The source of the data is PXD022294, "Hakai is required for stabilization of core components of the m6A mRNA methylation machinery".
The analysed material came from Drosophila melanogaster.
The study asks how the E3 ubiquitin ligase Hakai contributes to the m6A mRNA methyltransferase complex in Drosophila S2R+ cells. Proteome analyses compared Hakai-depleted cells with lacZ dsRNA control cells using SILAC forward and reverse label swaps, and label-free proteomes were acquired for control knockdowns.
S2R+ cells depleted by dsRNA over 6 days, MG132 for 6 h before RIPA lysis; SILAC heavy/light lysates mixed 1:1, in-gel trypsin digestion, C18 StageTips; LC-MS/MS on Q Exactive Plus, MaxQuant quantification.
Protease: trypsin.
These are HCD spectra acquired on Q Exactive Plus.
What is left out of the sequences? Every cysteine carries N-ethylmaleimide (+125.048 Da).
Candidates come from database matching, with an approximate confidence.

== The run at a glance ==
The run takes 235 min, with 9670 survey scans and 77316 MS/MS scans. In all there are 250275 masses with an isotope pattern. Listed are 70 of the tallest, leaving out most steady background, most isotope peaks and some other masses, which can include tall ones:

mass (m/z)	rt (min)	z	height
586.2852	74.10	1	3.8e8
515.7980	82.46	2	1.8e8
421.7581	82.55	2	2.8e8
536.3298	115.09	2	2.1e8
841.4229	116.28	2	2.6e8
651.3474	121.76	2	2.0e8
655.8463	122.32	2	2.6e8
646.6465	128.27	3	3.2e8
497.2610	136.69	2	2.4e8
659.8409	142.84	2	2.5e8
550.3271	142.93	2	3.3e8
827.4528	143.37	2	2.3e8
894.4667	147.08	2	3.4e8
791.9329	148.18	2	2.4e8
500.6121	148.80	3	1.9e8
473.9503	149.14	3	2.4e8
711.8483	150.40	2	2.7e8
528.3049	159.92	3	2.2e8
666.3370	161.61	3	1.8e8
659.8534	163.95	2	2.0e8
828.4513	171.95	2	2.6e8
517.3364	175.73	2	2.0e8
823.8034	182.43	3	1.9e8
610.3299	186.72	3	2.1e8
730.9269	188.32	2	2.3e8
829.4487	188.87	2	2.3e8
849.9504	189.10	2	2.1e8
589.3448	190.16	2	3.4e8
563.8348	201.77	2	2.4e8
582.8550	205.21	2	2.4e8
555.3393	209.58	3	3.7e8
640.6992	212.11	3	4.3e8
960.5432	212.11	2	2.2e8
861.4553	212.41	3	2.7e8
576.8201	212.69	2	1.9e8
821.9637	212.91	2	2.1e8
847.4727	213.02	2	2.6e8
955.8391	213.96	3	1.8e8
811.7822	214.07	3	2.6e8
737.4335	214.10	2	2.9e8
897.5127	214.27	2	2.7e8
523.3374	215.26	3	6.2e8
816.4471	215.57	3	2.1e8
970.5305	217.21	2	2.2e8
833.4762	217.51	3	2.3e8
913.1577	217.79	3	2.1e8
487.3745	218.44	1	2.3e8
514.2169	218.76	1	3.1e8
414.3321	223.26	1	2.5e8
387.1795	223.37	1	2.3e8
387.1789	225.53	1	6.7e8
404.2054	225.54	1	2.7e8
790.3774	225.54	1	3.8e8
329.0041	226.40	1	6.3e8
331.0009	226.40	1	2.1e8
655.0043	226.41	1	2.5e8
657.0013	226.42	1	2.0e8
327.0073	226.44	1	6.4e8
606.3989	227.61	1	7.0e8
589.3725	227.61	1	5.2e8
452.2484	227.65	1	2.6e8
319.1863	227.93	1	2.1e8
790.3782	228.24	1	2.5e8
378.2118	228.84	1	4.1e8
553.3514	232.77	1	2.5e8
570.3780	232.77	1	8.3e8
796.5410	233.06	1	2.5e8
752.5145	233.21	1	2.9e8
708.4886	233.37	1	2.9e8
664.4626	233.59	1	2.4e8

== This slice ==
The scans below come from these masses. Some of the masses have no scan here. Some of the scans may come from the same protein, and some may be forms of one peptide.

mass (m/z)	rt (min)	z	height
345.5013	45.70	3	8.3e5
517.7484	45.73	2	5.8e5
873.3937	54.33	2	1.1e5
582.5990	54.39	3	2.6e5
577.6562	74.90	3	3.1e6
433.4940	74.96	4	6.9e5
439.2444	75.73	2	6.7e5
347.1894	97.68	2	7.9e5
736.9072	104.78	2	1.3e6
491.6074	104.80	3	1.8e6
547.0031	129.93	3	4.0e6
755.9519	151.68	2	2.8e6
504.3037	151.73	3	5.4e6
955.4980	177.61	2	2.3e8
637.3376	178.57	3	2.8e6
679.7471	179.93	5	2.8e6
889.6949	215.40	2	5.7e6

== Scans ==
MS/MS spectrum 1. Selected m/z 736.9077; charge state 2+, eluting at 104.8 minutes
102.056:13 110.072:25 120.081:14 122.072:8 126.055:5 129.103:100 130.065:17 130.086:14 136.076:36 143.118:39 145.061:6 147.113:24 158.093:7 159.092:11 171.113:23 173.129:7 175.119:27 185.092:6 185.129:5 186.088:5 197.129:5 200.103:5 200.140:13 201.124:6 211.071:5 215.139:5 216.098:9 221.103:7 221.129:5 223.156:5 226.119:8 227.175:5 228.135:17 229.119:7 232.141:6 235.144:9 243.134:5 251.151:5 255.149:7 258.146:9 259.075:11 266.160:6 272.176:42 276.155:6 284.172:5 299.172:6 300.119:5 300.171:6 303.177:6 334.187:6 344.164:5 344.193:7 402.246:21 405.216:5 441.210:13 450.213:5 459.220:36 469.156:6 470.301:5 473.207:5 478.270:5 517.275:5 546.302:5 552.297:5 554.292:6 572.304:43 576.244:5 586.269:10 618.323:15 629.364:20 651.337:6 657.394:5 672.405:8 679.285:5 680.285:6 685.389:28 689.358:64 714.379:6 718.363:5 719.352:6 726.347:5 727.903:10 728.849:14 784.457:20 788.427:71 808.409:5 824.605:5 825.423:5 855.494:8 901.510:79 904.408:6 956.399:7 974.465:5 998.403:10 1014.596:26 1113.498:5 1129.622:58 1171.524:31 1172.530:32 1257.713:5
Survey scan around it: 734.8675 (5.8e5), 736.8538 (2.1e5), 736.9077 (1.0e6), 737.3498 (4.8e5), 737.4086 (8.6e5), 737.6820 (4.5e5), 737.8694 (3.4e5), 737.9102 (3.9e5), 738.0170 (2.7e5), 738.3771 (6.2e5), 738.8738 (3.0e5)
Marked peaks:
y1+	175.119
y2+	232.141
y3+	303.177
y4+	402.246
y5+	517.275
y6+	618.323
y7+	689.358
y8+	788.427
y9+	901.510
y10+	1014.596
y11+	1129.622
y12+	1257.713
y12++	629.364
b2+	145.061
b3+	216.098
b4+	344.193
b5+	459.220
b6+	572.304
b7+	685.389
b8+	784.457
b9+	855.494
y1-NH3+	158.093
b5-H2O+	441.210
b6-H2O+	554.292
a7+	657.394
p-H2O++	727.903
int. VA-CO	143.118
int. VA	171.113
int. AK	200.140
int. DI-CO	201.124
int. IL	227.175
int. VAG	228.135
int. DI	229.119
int. KDIL	470.301
Rank 1: SGAKDILVATDVAGR
Confidence: very high
From: Probable ATP-dependent RNA helicase DDX23 (Dmel\CG10333, Q9VJ74)

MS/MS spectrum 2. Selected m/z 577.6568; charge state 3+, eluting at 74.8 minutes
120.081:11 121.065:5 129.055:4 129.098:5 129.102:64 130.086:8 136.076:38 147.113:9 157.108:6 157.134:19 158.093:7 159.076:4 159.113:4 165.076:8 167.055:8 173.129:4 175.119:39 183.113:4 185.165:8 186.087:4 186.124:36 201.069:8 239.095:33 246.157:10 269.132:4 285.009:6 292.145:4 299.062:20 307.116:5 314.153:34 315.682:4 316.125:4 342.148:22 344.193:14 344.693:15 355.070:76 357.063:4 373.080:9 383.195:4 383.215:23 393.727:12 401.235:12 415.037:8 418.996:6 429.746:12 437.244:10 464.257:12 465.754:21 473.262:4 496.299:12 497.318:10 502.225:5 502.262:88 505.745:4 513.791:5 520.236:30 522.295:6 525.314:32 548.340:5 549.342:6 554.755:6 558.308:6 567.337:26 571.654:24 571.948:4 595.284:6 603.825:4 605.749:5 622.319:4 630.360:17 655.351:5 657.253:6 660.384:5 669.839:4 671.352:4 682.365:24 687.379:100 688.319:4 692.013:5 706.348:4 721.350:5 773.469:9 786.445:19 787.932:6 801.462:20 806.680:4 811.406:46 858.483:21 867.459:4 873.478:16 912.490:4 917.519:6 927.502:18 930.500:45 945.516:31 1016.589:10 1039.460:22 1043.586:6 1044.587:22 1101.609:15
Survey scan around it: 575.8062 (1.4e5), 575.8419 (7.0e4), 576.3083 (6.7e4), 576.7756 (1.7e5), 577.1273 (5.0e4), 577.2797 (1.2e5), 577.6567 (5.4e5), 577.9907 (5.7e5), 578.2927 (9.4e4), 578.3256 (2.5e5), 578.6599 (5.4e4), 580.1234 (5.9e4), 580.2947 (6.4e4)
Marked peaks:
y1+	175.119
y4+	502.262
y5+	630.360
y5++	315.682
y6+	687.379
y6++	344.193
y7+	786.445
y7++	393.727
y8+	873.478
y8++	437.244
y9+	930.500
y9++	465.754
y10+	1043.586
y10++	522.295
y11++	603.825
y15++	787.932
b5+	525.314
b6++	344.693
b7+	801.462
b7++	401.235
b8+	858.483
b8++	429.746
b9+	945.516
b9++	473.262
b10+	1044.587
b11+	1101.609
y1-H2O+	157.108
y1-NH3+	158.093
y9-H2O+	912.490
b6-NH3+	671.352
b9-H2O+	927.502
b9-H2O++	464.257
b10-H2O++	513.791
a5+	497.318
a7+	773.469
a9+	917.519
a10+	1016.589
p-H2O+++	571.654
int. GK	186.124
immonium Y	136.076
Rank 1: RPATVYIGSVGKPTER
Confidence: very high
From: Probable ATP-dependent RNA helicase DDX23 (Dmel\CG10333, Q9VJ74)
Apparently also in the isolation window: LCEDAIHAR (2+), giving y2+ 246.157, b2+ 342.148, y3+ 383.215, y4+ 496.299, y5+ 567.337, b5+ 657.253, y6+ 682.365, y7+ 811.406, y8+ 1039.460

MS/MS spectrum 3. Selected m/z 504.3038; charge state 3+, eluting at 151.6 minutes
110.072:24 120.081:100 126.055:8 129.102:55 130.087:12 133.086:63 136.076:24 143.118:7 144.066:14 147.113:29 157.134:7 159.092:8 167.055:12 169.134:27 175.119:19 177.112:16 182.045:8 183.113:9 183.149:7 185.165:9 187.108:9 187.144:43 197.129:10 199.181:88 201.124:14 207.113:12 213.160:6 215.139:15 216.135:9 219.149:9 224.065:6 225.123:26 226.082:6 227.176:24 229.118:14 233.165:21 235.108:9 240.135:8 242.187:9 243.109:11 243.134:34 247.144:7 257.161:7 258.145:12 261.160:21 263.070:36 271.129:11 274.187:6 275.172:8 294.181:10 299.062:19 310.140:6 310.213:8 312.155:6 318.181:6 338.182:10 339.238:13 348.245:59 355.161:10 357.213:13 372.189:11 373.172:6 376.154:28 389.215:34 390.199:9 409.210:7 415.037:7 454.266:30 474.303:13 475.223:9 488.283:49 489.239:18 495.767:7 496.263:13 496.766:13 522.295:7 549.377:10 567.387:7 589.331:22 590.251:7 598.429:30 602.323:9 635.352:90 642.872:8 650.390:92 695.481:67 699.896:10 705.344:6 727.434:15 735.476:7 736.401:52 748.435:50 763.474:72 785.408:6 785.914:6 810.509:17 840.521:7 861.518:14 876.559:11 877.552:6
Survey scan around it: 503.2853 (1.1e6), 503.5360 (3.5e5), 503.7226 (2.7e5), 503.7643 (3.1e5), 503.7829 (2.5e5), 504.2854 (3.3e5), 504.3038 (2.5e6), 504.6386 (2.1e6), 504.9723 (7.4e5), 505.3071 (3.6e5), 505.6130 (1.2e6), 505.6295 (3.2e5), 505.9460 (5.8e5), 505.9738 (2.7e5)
Marked peaks:
y1+	147.113
y2+	275.172
y3+	389.215
y4+	488.283
y5+	635.352
y5++	318.181
y6+	748.435
y7+	861.518
b2+	242.187
b3+	357.213
b4+	454.266
b6+	650.390
b7+	763.474
b8+	876.559
y1-H2O+	129.102
y1-NH3+	130.087
y2-H2O+	257.161
y2-NH3+	258.145
y3-NH3+	372.189
a7+	735.476
int. PPV	294.181
int. DPP	310.140
int. PVI	310.213
int. DPPV	409.210
immonium F	120.081
Rank 1: KIDPPVIIFVNQK
Confidence: very high
From: Probable ATP-dependent RNA helicase DDX23 (Dmel\CG10333, Q9VJ74)

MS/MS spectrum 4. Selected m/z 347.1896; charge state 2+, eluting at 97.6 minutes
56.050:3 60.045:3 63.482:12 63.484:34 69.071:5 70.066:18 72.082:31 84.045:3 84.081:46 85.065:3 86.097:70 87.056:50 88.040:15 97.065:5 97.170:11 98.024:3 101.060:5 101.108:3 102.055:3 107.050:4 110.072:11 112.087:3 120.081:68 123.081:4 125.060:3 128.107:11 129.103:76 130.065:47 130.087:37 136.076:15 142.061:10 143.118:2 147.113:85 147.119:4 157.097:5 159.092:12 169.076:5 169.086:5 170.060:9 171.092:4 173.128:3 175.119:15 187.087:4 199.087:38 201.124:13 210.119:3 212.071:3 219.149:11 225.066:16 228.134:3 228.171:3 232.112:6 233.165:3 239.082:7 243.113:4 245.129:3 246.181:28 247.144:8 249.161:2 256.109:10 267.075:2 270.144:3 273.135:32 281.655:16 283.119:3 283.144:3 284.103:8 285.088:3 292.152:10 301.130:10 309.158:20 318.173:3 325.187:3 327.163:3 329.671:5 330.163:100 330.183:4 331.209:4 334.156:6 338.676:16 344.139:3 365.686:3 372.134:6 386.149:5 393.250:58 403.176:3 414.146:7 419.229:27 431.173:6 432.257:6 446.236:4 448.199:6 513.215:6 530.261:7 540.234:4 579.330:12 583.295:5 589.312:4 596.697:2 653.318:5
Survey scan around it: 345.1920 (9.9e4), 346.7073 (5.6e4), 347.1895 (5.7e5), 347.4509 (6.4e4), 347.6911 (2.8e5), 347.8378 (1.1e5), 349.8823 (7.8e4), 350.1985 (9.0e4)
Marked peaks: -
Rank 1: unknown

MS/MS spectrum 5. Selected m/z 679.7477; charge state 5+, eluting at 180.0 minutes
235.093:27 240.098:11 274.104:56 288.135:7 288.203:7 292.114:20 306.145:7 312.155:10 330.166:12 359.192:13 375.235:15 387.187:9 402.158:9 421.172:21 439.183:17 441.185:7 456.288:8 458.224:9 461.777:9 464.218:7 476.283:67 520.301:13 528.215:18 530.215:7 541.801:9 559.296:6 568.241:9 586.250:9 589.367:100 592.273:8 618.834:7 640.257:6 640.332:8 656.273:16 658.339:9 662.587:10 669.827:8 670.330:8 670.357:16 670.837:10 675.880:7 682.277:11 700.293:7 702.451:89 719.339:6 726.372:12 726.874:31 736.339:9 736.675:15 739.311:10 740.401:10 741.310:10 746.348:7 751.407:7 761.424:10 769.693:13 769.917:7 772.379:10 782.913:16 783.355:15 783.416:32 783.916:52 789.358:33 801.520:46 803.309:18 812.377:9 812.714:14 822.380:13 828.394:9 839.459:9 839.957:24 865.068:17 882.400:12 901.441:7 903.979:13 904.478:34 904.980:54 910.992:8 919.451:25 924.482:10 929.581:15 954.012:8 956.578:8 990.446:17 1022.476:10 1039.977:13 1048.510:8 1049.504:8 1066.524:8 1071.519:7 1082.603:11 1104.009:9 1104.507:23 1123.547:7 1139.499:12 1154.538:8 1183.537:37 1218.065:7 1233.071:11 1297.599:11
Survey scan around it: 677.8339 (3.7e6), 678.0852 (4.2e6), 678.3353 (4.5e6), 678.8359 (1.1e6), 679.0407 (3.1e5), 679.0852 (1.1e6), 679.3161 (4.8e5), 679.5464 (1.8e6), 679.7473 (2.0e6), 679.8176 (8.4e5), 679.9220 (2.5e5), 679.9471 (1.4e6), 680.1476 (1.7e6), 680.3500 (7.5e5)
Marked peaks: -
Rank 1: no peptide assigned

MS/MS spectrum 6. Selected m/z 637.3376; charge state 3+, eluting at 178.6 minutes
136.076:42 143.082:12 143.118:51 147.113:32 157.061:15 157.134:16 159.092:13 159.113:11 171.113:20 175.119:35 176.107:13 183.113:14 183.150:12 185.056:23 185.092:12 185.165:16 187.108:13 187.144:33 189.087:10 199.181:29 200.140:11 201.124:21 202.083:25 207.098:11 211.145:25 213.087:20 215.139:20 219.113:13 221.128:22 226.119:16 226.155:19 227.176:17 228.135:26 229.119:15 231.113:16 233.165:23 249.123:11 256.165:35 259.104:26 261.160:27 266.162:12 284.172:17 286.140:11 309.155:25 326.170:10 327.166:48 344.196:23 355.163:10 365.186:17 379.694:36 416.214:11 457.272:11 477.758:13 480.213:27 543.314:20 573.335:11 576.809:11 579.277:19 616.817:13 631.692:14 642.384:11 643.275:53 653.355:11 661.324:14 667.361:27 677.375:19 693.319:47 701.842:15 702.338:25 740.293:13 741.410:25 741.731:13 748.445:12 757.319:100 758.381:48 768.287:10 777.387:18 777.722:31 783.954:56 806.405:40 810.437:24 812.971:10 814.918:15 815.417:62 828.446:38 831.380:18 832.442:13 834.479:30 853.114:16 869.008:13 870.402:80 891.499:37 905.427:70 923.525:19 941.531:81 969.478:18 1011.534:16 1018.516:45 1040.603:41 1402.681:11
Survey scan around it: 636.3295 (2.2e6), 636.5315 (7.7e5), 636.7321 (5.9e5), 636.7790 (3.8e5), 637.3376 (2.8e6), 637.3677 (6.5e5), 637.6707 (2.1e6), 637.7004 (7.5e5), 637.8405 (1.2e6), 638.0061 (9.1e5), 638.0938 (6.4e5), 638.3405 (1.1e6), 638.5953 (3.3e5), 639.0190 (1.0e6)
Marked peaks:
y1+	147.113
y3+	365.186
y4+	480.213
y5+	643.275
y6+	757.319
y7+	870.402
y8+	969.478
b2+	171.113
b3+	286.140
b7+	741.410
b8+	828.446
b9+	941.531
b10+	1040.603
y2-H2O+	200.140
y2-NH3+	201.124
y4-CH4SO+	416.214
y5-CH4SO+	579.277
y6-CH4SO+	693.319
y6-NH3+	740.293
y7-CH4SO+	806.405
b8-H2O+	810.437
b9-H2O+	923.525
a2+	143.118
immonium Y	136.076
Rank 1: GIDIKDVSLVINYDM[Oxidation]AK
Confidence: very high
From: Probable ATP-dependent RNA helicase DDX23 (Dmel\CG10333, Q9VJ74)

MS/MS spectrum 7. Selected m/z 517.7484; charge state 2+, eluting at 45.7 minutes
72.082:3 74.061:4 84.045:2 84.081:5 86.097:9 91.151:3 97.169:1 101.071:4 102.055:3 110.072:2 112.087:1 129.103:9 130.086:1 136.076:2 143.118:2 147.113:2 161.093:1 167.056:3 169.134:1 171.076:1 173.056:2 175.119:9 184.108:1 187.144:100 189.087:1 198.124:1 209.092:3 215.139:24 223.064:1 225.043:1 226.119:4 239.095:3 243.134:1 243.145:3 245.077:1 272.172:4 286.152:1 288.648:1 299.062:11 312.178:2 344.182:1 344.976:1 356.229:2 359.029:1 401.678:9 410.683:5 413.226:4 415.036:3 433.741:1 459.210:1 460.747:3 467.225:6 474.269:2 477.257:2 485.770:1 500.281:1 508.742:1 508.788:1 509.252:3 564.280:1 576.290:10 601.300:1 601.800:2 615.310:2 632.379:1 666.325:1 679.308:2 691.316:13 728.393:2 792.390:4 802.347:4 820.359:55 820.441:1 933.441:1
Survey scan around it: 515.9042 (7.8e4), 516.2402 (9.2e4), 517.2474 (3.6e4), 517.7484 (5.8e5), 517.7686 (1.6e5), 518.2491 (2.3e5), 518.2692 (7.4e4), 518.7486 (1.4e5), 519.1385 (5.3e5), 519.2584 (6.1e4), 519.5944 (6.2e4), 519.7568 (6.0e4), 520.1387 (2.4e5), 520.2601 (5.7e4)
Marked peaks:
y1+	175.119
y2+	312.178
y3+	413.226
y4+	576.290
y4++	288.648
y5+	691.316
y6+	820.359
y6++	410.683
y7+	933.441
y7++	467.225
b2+	215.139
b3+	344.182
b4+	459.210
y6-H2O+	802.347
y6-H2O++	401.678
a1+	74.061
a2+	187.144
p-H2O++	508.742
int. IE	243.134
int. ED	245.077
immonium E-H2O	84.045
immonium L/I	86.097
immonium E	102.055
immonium H	110.072
immonium R-NH3	112.087
immonium Y	136.076
Rank 1: TIEDYTHR
Confidence: very high
From: Probable ATP-dependent RNA helicase DDX23 (Dmel\CG10333, Q9VJ74)

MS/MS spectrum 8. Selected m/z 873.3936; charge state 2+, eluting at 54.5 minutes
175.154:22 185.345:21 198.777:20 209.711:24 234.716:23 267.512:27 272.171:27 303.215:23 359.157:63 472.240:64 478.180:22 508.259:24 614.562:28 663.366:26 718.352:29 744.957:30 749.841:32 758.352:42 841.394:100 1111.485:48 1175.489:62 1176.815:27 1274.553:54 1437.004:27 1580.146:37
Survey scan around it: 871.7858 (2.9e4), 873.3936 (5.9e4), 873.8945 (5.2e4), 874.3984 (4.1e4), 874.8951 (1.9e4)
Marked peaks:
y2+	303.215
y6+	718.352
y9+	1175.489
y10+	1274.553
y12++	758.352
b3+	359.157
b4+	472.240
y9-CH4SO+	1111.485
y12-NH3++	749.841
p-CH4SO++	841.394
Rank 1: TEQIVYM[Oxidation]M[Oxidation]GENDKR
Confidence: high
From: Probable ATP-dependent RNA helicase DDX23 (Dmel\CG10333, Q9VJ74)

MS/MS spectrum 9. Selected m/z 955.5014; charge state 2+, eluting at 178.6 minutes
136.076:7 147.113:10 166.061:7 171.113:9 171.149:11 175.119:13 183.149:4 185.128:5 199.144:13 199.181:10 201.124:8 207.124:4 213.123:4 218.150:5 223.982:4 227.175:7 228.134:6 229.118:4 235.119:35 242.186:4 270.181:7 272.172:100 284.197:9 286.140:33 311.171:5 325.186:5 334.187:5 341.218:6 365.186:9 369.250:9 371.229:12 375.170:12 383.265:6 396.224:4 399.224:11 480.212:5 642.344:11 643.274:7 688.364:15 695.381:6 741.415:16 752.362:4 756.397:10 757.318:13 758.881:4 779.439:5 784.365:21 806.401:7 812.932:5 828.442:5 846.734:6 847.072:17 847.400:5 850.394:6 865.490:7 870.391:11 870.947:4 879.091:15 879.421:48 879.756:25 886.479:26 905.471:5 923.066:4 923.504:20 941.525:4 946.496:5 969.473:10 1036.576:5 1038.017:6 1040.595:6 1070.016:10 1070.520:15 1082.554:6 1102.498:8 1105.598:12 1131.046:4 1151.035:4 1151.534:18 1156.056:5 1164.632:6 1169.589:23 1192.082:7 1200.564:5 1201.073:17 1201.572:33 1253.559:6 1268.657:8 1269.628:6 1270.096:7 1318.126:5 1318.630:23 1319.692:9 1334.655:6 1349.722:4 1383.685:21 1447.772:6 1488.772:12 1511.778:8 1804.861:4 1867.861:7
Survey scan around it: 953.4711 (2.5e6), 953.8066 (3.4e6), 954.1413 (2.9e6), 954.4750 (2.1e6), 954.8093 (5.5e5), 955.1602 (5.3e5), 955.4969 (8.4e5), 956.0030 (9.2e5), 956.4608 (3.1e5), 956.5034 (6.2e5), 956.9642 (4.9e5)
Same neutral mass as scan 6, at another charge and at about the same time. Shared peaks include that scan's b9+, b10+, y1+, y3+, y4+, y5+, y6+ and y8+.
Marked peaks:
y1+	147.113
y2+	218.150
y3+	365.186
y4+	480.212
y5+	643.274
y6+	757.318
y8+	969.473
y9+	1082.554
y10+	1169.589
y11+	1268.657
y12+	1383.685
y13+	1511.778
y13++	756.397
y14++	812.932
b2+	171.113
b3+	286.140
b4+	399.224
b6+	642.344
b7+	741.415
b8+	828.442
b9+	941.525
b10+	1040.595
y2-NH3+	201.124
y7-CH4SO+	806.401
y8-CH4SO+	905.471
y12-CH4SO+	1319.692
y13-CH4SO+	1447.772
a4+	371.229
p-CH4SO++	923.504
p-H2O++	946.496
immonium Y	136.076
Rank 1: GIDIKDVSLVINYDM[Oxidation]AK
Confidence: very high
From: Probable ATP-dependent RNA helicase DDX23 (Dmel\CG10333, Q9VJ74)

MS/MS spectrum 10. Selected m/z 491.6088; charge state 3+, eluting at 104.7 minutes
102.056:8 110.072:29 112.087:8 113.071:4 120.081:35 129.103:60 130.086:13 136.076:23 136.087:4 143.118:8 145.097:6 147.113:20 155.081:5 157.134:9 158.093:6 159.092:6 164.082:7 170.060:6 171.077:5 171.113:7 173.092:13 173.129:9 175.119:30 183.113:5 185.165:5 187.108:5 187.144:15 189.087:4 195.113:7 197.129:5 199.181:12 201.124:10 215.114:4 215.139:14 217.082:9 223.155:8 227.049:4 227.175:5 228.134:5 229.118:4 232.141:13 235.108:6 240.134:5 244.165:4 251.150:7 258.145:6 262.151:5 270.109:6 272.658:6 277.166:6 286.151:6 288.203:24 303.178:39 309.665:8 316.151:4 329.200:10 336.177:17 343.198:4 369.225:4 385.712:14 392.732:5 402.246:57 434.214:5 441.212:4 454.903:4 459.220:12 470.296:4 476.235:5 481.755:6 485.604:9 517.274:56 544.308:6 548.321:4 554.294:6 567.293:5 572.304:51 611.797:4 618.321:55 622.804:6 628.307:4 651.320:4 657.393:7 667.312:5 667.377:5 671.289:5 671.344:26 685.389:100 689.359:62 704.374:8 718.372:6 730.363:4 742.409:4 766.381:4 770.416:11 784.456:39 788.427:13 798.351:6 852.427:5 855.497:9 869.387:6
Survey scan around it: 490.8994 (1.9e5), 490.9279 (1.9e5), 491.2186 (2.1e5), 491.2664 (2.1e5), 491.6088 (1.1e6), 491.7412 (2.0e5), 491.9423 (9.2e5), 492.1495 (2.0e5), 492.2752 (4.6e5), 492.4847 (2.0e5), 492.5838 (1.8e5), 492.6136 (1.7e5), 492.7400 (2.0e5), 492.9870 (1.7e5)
Same neutral mass as scan 1, in a different charge state and at about the same time. The peaks in common include that scan's y1+, y2+, y3+, y4+, y5+, y6+, y7+ and y8+.
Marked peaks:
y1+	175.119
y2+	232.141
y3+	303.178
y4+	402.246
y5+	517.274
y6+	618.321
y6++	309.665
y7+	689.359
y8+	788.427
b5+	459.220
b6+	572.304
b7+	685.389
b7++	343.198
b8+	784.456
b8++	392.732
b9+	855.497
y1-NH3+	158.093
y2-NH3+	215.114
y3-NH3+	286.151
y7-H2O+	671.344
y7-H2O++	336.177
y8-H2O+	770.416
y8-H2O++	385.712
b5-H2O+	441.212
b6-H2O+	554.294
b7-H2O+	667.377
a6+	544.308
a7+	657.393
p-H2O+++	485.604
int. VA-CO	143.118
int. AT-CO	145.097
int. AT-H2O	155.081
int. VA	171.113
int. AT	173.092
int. TD-CO	189.087
int. IL-CO	199.181
int. DI-CO	201.124
int. TD	217.082
int. IL	227.175
int. VAG	228.134
int. DI	229.118
int. TDV	316.151
int. KDIL	470.296
immonium R-NH3	112.087
Rank 1: SGAKDILVATDVAGR
Confidence: very high
From: Probable ATP-dependent RNA helicase DDX23 (Dmel\CG10333, Q9VJ74)

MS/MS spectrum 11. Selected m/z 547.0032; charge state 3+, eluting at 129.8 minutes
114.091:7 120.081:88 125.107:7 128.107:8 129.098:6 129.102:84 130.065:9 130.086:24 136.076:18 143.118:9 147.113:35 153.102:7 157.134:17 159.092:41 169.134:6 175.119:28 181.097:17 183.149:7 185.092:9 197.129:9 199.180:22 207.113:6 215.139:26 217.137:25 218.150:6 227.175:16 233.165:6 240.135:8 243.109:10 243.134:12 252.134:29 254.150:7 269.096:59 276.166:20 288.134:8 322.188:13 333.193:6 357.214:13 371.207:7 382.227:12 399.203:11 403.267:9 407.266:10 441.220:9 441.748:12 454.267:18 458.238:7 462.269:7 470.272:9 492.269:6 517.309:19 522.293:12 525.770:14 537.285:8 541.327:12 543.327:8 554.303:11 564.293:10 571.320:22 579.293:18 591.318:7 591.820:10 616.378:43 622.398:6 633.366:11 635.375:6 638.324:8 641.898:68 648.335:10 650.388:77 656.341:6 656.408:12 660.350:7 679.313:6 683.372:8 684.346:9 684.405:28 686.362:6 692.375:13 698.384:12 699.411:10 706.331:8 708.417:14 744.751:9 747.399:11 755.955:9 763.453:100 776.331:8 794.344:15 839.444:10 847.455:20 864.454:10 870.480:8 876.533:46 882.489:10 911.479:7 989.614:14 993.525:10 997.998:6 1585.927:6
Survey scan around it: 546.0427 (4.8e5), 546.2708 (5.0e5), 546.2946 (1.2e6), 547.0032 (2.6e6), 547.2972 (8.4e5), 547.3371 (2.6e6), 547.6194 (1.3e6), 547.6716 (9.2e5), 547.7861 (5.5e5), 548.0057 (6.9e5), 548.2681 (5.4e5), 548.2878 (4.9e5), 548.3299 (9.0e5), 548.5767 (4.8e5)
Against scan 3, this peptide measures about 128.10 Da heavier. Recurring here: that scan's b3+, b4+, b6+ and y1+. Moved by the same mass, divided by the ion's charge: that scan's y2+ to 403.267 (y3+ here), y3+ to 517.309 (y4+ here), y4+ to 616.378 (y5+ here), y5+ to 763.453 (y6+ here), y5++ to 382.227 (y6++ here).
Marked peaks:
y1+	147.113
y3+	403.267
y4+	517.309
y5+	616.378
y6+	763.453
y6++	382.227
y7+	876.533
y8+	989.614
y11++	641.898
y12++	699.411
y13++	755.955
b3+	357.214
b4+	454.267
b5++	276.166
b6+	650.388
y1-H2O+	129.102
y1-NH3+	130.086
b6-NH3+	633.366
p-NH3+++	541.327
int. NQK	371.207
int. PPVI	407.266
int. VNQK	470.272
immonium F	120.081
Rank 1: KIDPPVIIFVNQKK
Confidence: very high
From: Probable ATP-dependent RNA helicase DDX23 (Dmel\CG10333, Q9VJ74)
Apparently also in the isolation window: TREALLWELEEKQLHER (4+), giving y1+ 175.119, y3+ 441.220, b4+ 458.238, y4+ 554.303, b5+ 571.320, b6+ 684.405, b7+ 870.480

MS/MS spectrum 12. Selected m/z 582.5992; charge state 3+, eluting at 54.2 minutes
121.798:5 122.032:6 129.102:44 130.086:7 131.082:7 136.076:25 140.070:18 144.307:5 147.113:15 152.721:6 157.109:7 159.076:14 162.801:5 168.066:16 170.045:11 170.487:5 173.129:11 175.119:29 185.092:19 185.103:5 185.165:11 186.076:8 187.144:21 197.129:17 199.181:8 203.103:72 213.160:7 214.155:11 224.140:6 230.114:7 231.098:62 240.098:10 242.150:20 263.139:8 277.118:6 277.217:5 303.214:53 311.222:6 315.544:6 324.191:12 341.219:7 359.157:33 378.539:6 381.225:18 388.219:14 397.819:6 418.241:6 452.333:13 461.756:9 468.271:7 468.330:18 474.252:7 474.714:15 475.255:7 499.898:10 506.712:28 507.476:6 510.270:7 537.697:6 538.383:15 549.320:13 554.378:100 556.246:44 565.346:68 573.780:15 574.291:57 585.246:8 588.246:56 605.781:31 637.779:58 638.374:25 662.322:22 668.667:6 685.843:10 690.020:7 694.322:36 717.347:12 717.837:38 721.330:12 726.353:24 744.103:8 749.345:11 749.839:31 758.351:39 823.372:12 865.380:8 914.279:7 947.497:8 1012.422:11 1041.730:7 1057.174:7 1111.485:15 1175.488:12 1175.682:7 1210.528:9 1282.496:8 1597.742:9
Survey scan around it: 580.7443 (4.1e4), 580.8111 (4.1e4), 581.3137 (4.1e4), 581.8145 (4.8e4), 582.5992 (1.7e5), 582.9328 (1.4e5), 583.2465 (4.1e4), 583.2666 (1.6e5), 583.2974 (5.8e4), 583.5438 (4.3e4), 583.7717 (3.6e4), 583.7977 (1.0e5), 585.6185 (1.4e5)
The same neutral mass as scan 8, in a different charge state and at about the same time. The peaks in common include scan 8's b3+, y2+, y9+ and y12++.
Marked peaks:
y1+	175.119
y2+	303.214
y3+	418.241
y7+	865.380
y8+	1012.422
y8++	506.712
y9+	1175.488
y9++	588.246
y10++	637.779
y11++	694.322
y12++	758.351
b2+	231.098
b3+	359.157
y1-H2O+	157.109
y8-CH4SO++	474.714
y9-CH4SO+	1111.485
y9-CH4SO++	556.246
y10-CH4SO++	605.781
y11-CH4SO++	662.322
y12-CH4SO++	726.353
y12-H2O++	749.345
y12-NH3++	749.839
b6-NH3+	717.347
a2+	203.103
int. QIV	341.219
immonium Y	136.076
Rank 1: TEQIVYM[Oxidation]M[Oxidation]GENDKR
Confidence: very high
From: Probable ATP-dependent RNA helicase DDX23 (Dmel\CG10333, Q9VJ74)

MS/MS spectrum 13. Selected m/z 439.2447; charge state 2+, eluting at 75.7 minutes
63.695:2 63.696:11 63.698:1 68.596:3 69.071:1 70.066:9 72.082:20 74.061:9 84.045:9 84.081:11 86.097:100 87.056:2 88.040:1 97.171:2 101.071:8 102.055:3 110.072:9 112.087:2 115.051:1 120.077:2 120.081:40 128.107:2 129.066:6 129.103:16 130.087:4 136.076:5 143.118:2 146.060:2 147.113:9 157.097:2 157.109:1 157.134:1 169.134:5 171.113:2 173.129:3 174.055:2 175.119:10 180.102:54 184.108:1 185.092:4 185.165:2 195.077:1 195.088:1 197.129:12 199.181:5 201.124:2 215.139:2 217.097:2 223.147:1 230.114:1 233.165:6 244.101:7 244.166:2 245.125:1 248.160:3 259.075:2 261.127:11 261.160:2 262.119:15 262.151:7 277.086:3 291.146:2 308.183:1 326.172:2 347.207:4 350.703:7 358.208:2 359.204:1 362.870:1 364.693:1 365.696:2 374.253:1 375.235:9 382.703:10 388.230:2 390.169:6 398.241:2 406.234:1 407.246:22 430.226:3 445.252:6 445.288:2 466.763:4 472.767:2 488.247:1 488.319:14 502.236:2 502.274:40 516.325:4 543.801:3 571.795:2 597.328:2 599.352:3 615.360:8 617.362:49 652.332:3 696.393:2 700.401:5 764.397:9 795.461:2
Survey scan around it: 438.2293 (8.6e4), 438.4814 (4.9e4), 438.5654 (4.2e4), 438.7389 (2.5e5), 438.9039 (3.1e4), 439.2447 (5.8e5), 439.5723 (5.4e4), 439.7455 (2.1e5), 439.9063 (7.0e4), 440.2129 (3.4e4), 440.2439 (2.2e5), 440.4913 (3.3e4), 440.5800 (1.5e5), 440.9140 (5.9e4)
Marked peaks:
y1+	175.119
y2+	262.151
y3+	375.235
y4+	488.319
y5+	617.362
y6+	764.397
y6++	382.703
b2+	261.127
b3+	390.169
y1-H2O+	157.109
y2-NH3+	245.125
y3-NH3+	358.208
y5-H2O+	599.352
y6-CH4SO+	700.401
y6-CH4SO++	350.703
b2-CH4SO+	197.129
b3-CH4SO+	326.172
p-CH4SO++	407.246
immonium E-H2O	84.045
immonium L/I	86.097
immonium E	102.055
immonium R-NH3	112.087
Rank 1: LM[Oxidation]EILSR
Confidence: very high
From: Probable ATP-dependent RNA helicase DDX23 (Dmel\CG10333, Q9VJ74)

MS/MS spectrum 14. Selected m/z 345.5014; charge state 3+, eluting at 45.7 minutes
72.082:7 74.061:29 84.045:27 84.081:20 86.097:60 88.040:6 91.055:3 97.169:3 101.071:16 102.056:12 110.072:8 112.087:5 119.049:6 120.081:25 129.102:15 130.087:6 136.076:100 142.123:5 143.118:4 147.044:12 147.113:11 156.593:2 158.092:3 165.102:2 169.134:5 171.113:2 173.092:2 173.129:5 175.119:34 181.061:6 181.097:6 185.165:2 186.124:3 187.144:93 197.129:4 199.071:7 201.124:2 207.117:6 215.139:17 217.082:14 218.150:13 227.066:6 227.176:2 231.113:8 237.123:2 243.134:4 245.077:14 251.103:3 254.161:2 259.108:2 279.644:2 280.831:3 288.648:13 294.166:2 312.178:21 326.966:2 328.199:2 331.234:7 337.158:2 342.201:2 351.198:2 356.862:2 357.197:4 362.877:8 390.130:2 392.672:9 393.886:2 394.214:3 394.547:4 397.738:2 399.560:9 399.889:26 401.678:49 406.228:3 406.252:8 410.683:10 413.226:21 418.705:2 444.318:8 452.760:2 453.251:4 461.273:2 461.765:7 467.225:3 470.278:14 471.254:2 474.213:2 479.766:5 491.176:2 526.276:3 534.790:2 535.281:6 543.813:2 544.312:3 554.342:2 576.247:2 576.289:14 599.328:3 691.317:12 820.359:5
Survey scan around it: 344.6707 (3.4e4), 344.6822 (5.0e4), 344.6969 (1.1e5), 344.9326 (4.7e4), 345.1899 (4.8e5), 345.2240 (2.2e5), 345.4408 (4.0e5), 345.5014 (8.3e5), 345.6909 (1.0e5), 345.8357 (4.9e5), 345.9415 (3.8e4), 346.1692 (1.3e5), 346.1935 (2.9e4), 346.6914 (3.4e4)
Same neutral mass as scan 7, at another charge and at about the same time. Shared peaks include that scan's y2+, y3+, y4+, y4++, y5+, y6+, y6++ and y7++.
Marked peaks:
y1+	175.119
y2+	312.178
y2++	156.593
y3+	413.226
y3++	207.117
y4+	576.289
y4++	288.648
y5+	691.317
y6+	820.359
y6++	410.683
y7++	467.225
b2+	215.139
y1-NH3+	158.092
y2-H2O+	294.166
y4-H2O++	279.644
y5-H2O++	337.158
y6-H2O++	401.678
b2-H2O+	197.129
a1+	74.061
a2+	187.144
int. ED-CO	217.082
int. ED-H2O	227.066
int. IE	243.134
int. ED	245.077
immonium E-H2O	84.045
immonium L/I	86.097
immonium D	88.040
immonium E	102.056
immonium H	110.072
immonium R-NH3	112.087
immonium Y	136.076
Rank 1: TIEDYTHR
Confidence: very high
From: Probable ATP-dependent RNA helicase DDX23 (Dmel\CG10333, Q9VJ74)

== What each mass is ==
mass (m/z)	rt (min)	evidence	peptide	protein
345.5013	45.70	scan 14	TIEDYTHR	Probable ATP-dependent RNA helicase DDX23 (Q9VJ74)
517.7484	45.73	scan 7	TIEDYTHR	Probable ATP-dependent RNA helicase DDX23 (Q9VJ74)
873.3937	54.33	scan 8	TEQIVYM[Oxidation]M[Oxidation]GENDKR	Probable ATP-dependent RNA helicase DDX23 (Q9VJ74)
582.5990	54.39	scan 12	TEQIVYM[Oxidation]M[Oxidation]GENDKR	Probable ATP-dependent RNA helicase DDX23 (Q9VJ74)
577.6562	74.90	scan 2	RPATVYIGSVGKPTER	Probable ATP-dependent RNA helicase DDX23 (Q9VJ74)
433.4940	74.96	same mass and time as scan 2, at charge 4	RPATVYIGSVGKPTER	Probable ATP-dependent RNA helicase DDX23 (Q9VJ74)
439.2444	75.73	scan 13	LM[Oxidation]EILSR	Probable ATP-dependent RNA helicase DDX23 (Q9VJ74)
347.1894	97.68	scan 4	unlabelled	-
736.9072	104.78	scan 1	SGAKDILVATDVAGR	Probable ATP-dependent RNA helicase DDX23 (Q9VJ74)
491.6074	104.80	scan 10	SGAKDILVATDVAGR	Probable ATP-dependent RNA helicase DDX23 (Q9VJ74)
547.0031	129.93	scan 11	KIDPPVIIFVNQKK	Probable ATP-dependent RNA helicase DDX23 (Q9VJ74)
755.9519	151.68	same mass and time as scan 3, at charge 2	KIDPPVIIFVNQK	Probable ATP-dependent RNA helicase DDX23 (Q9VJ74)
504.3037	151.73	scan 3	KIDPPVIIFVNQK	Probable ATP-dependent RNA helicase DDX23 (Q9VJ74)
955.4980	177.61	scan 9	GIDIKDVSLVINYDM[Oxidation]AK	Probable ATP-dependent RNA helicase DDX23 (Q9VJ74)
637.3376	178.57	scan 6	GIDIKDVSLVINYDM[Oxidation]AK	Probable ATP-dependent RNA helicase DDX23 (Q9VJ74)
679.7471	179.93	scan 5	unlabelled	-
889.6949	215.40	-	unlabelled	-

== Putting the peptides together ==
- Scans 1, 2, 3, 6, 7, 8, 9, 10, 11, 12, 13 and 14: 8 peptides of Probable ATP-dependent RNA helicase DDX23 (Dmel\CG10333, Q9VJ74). These scans cover residues 625-654, 657-677 and 714-753 of its 822 residues.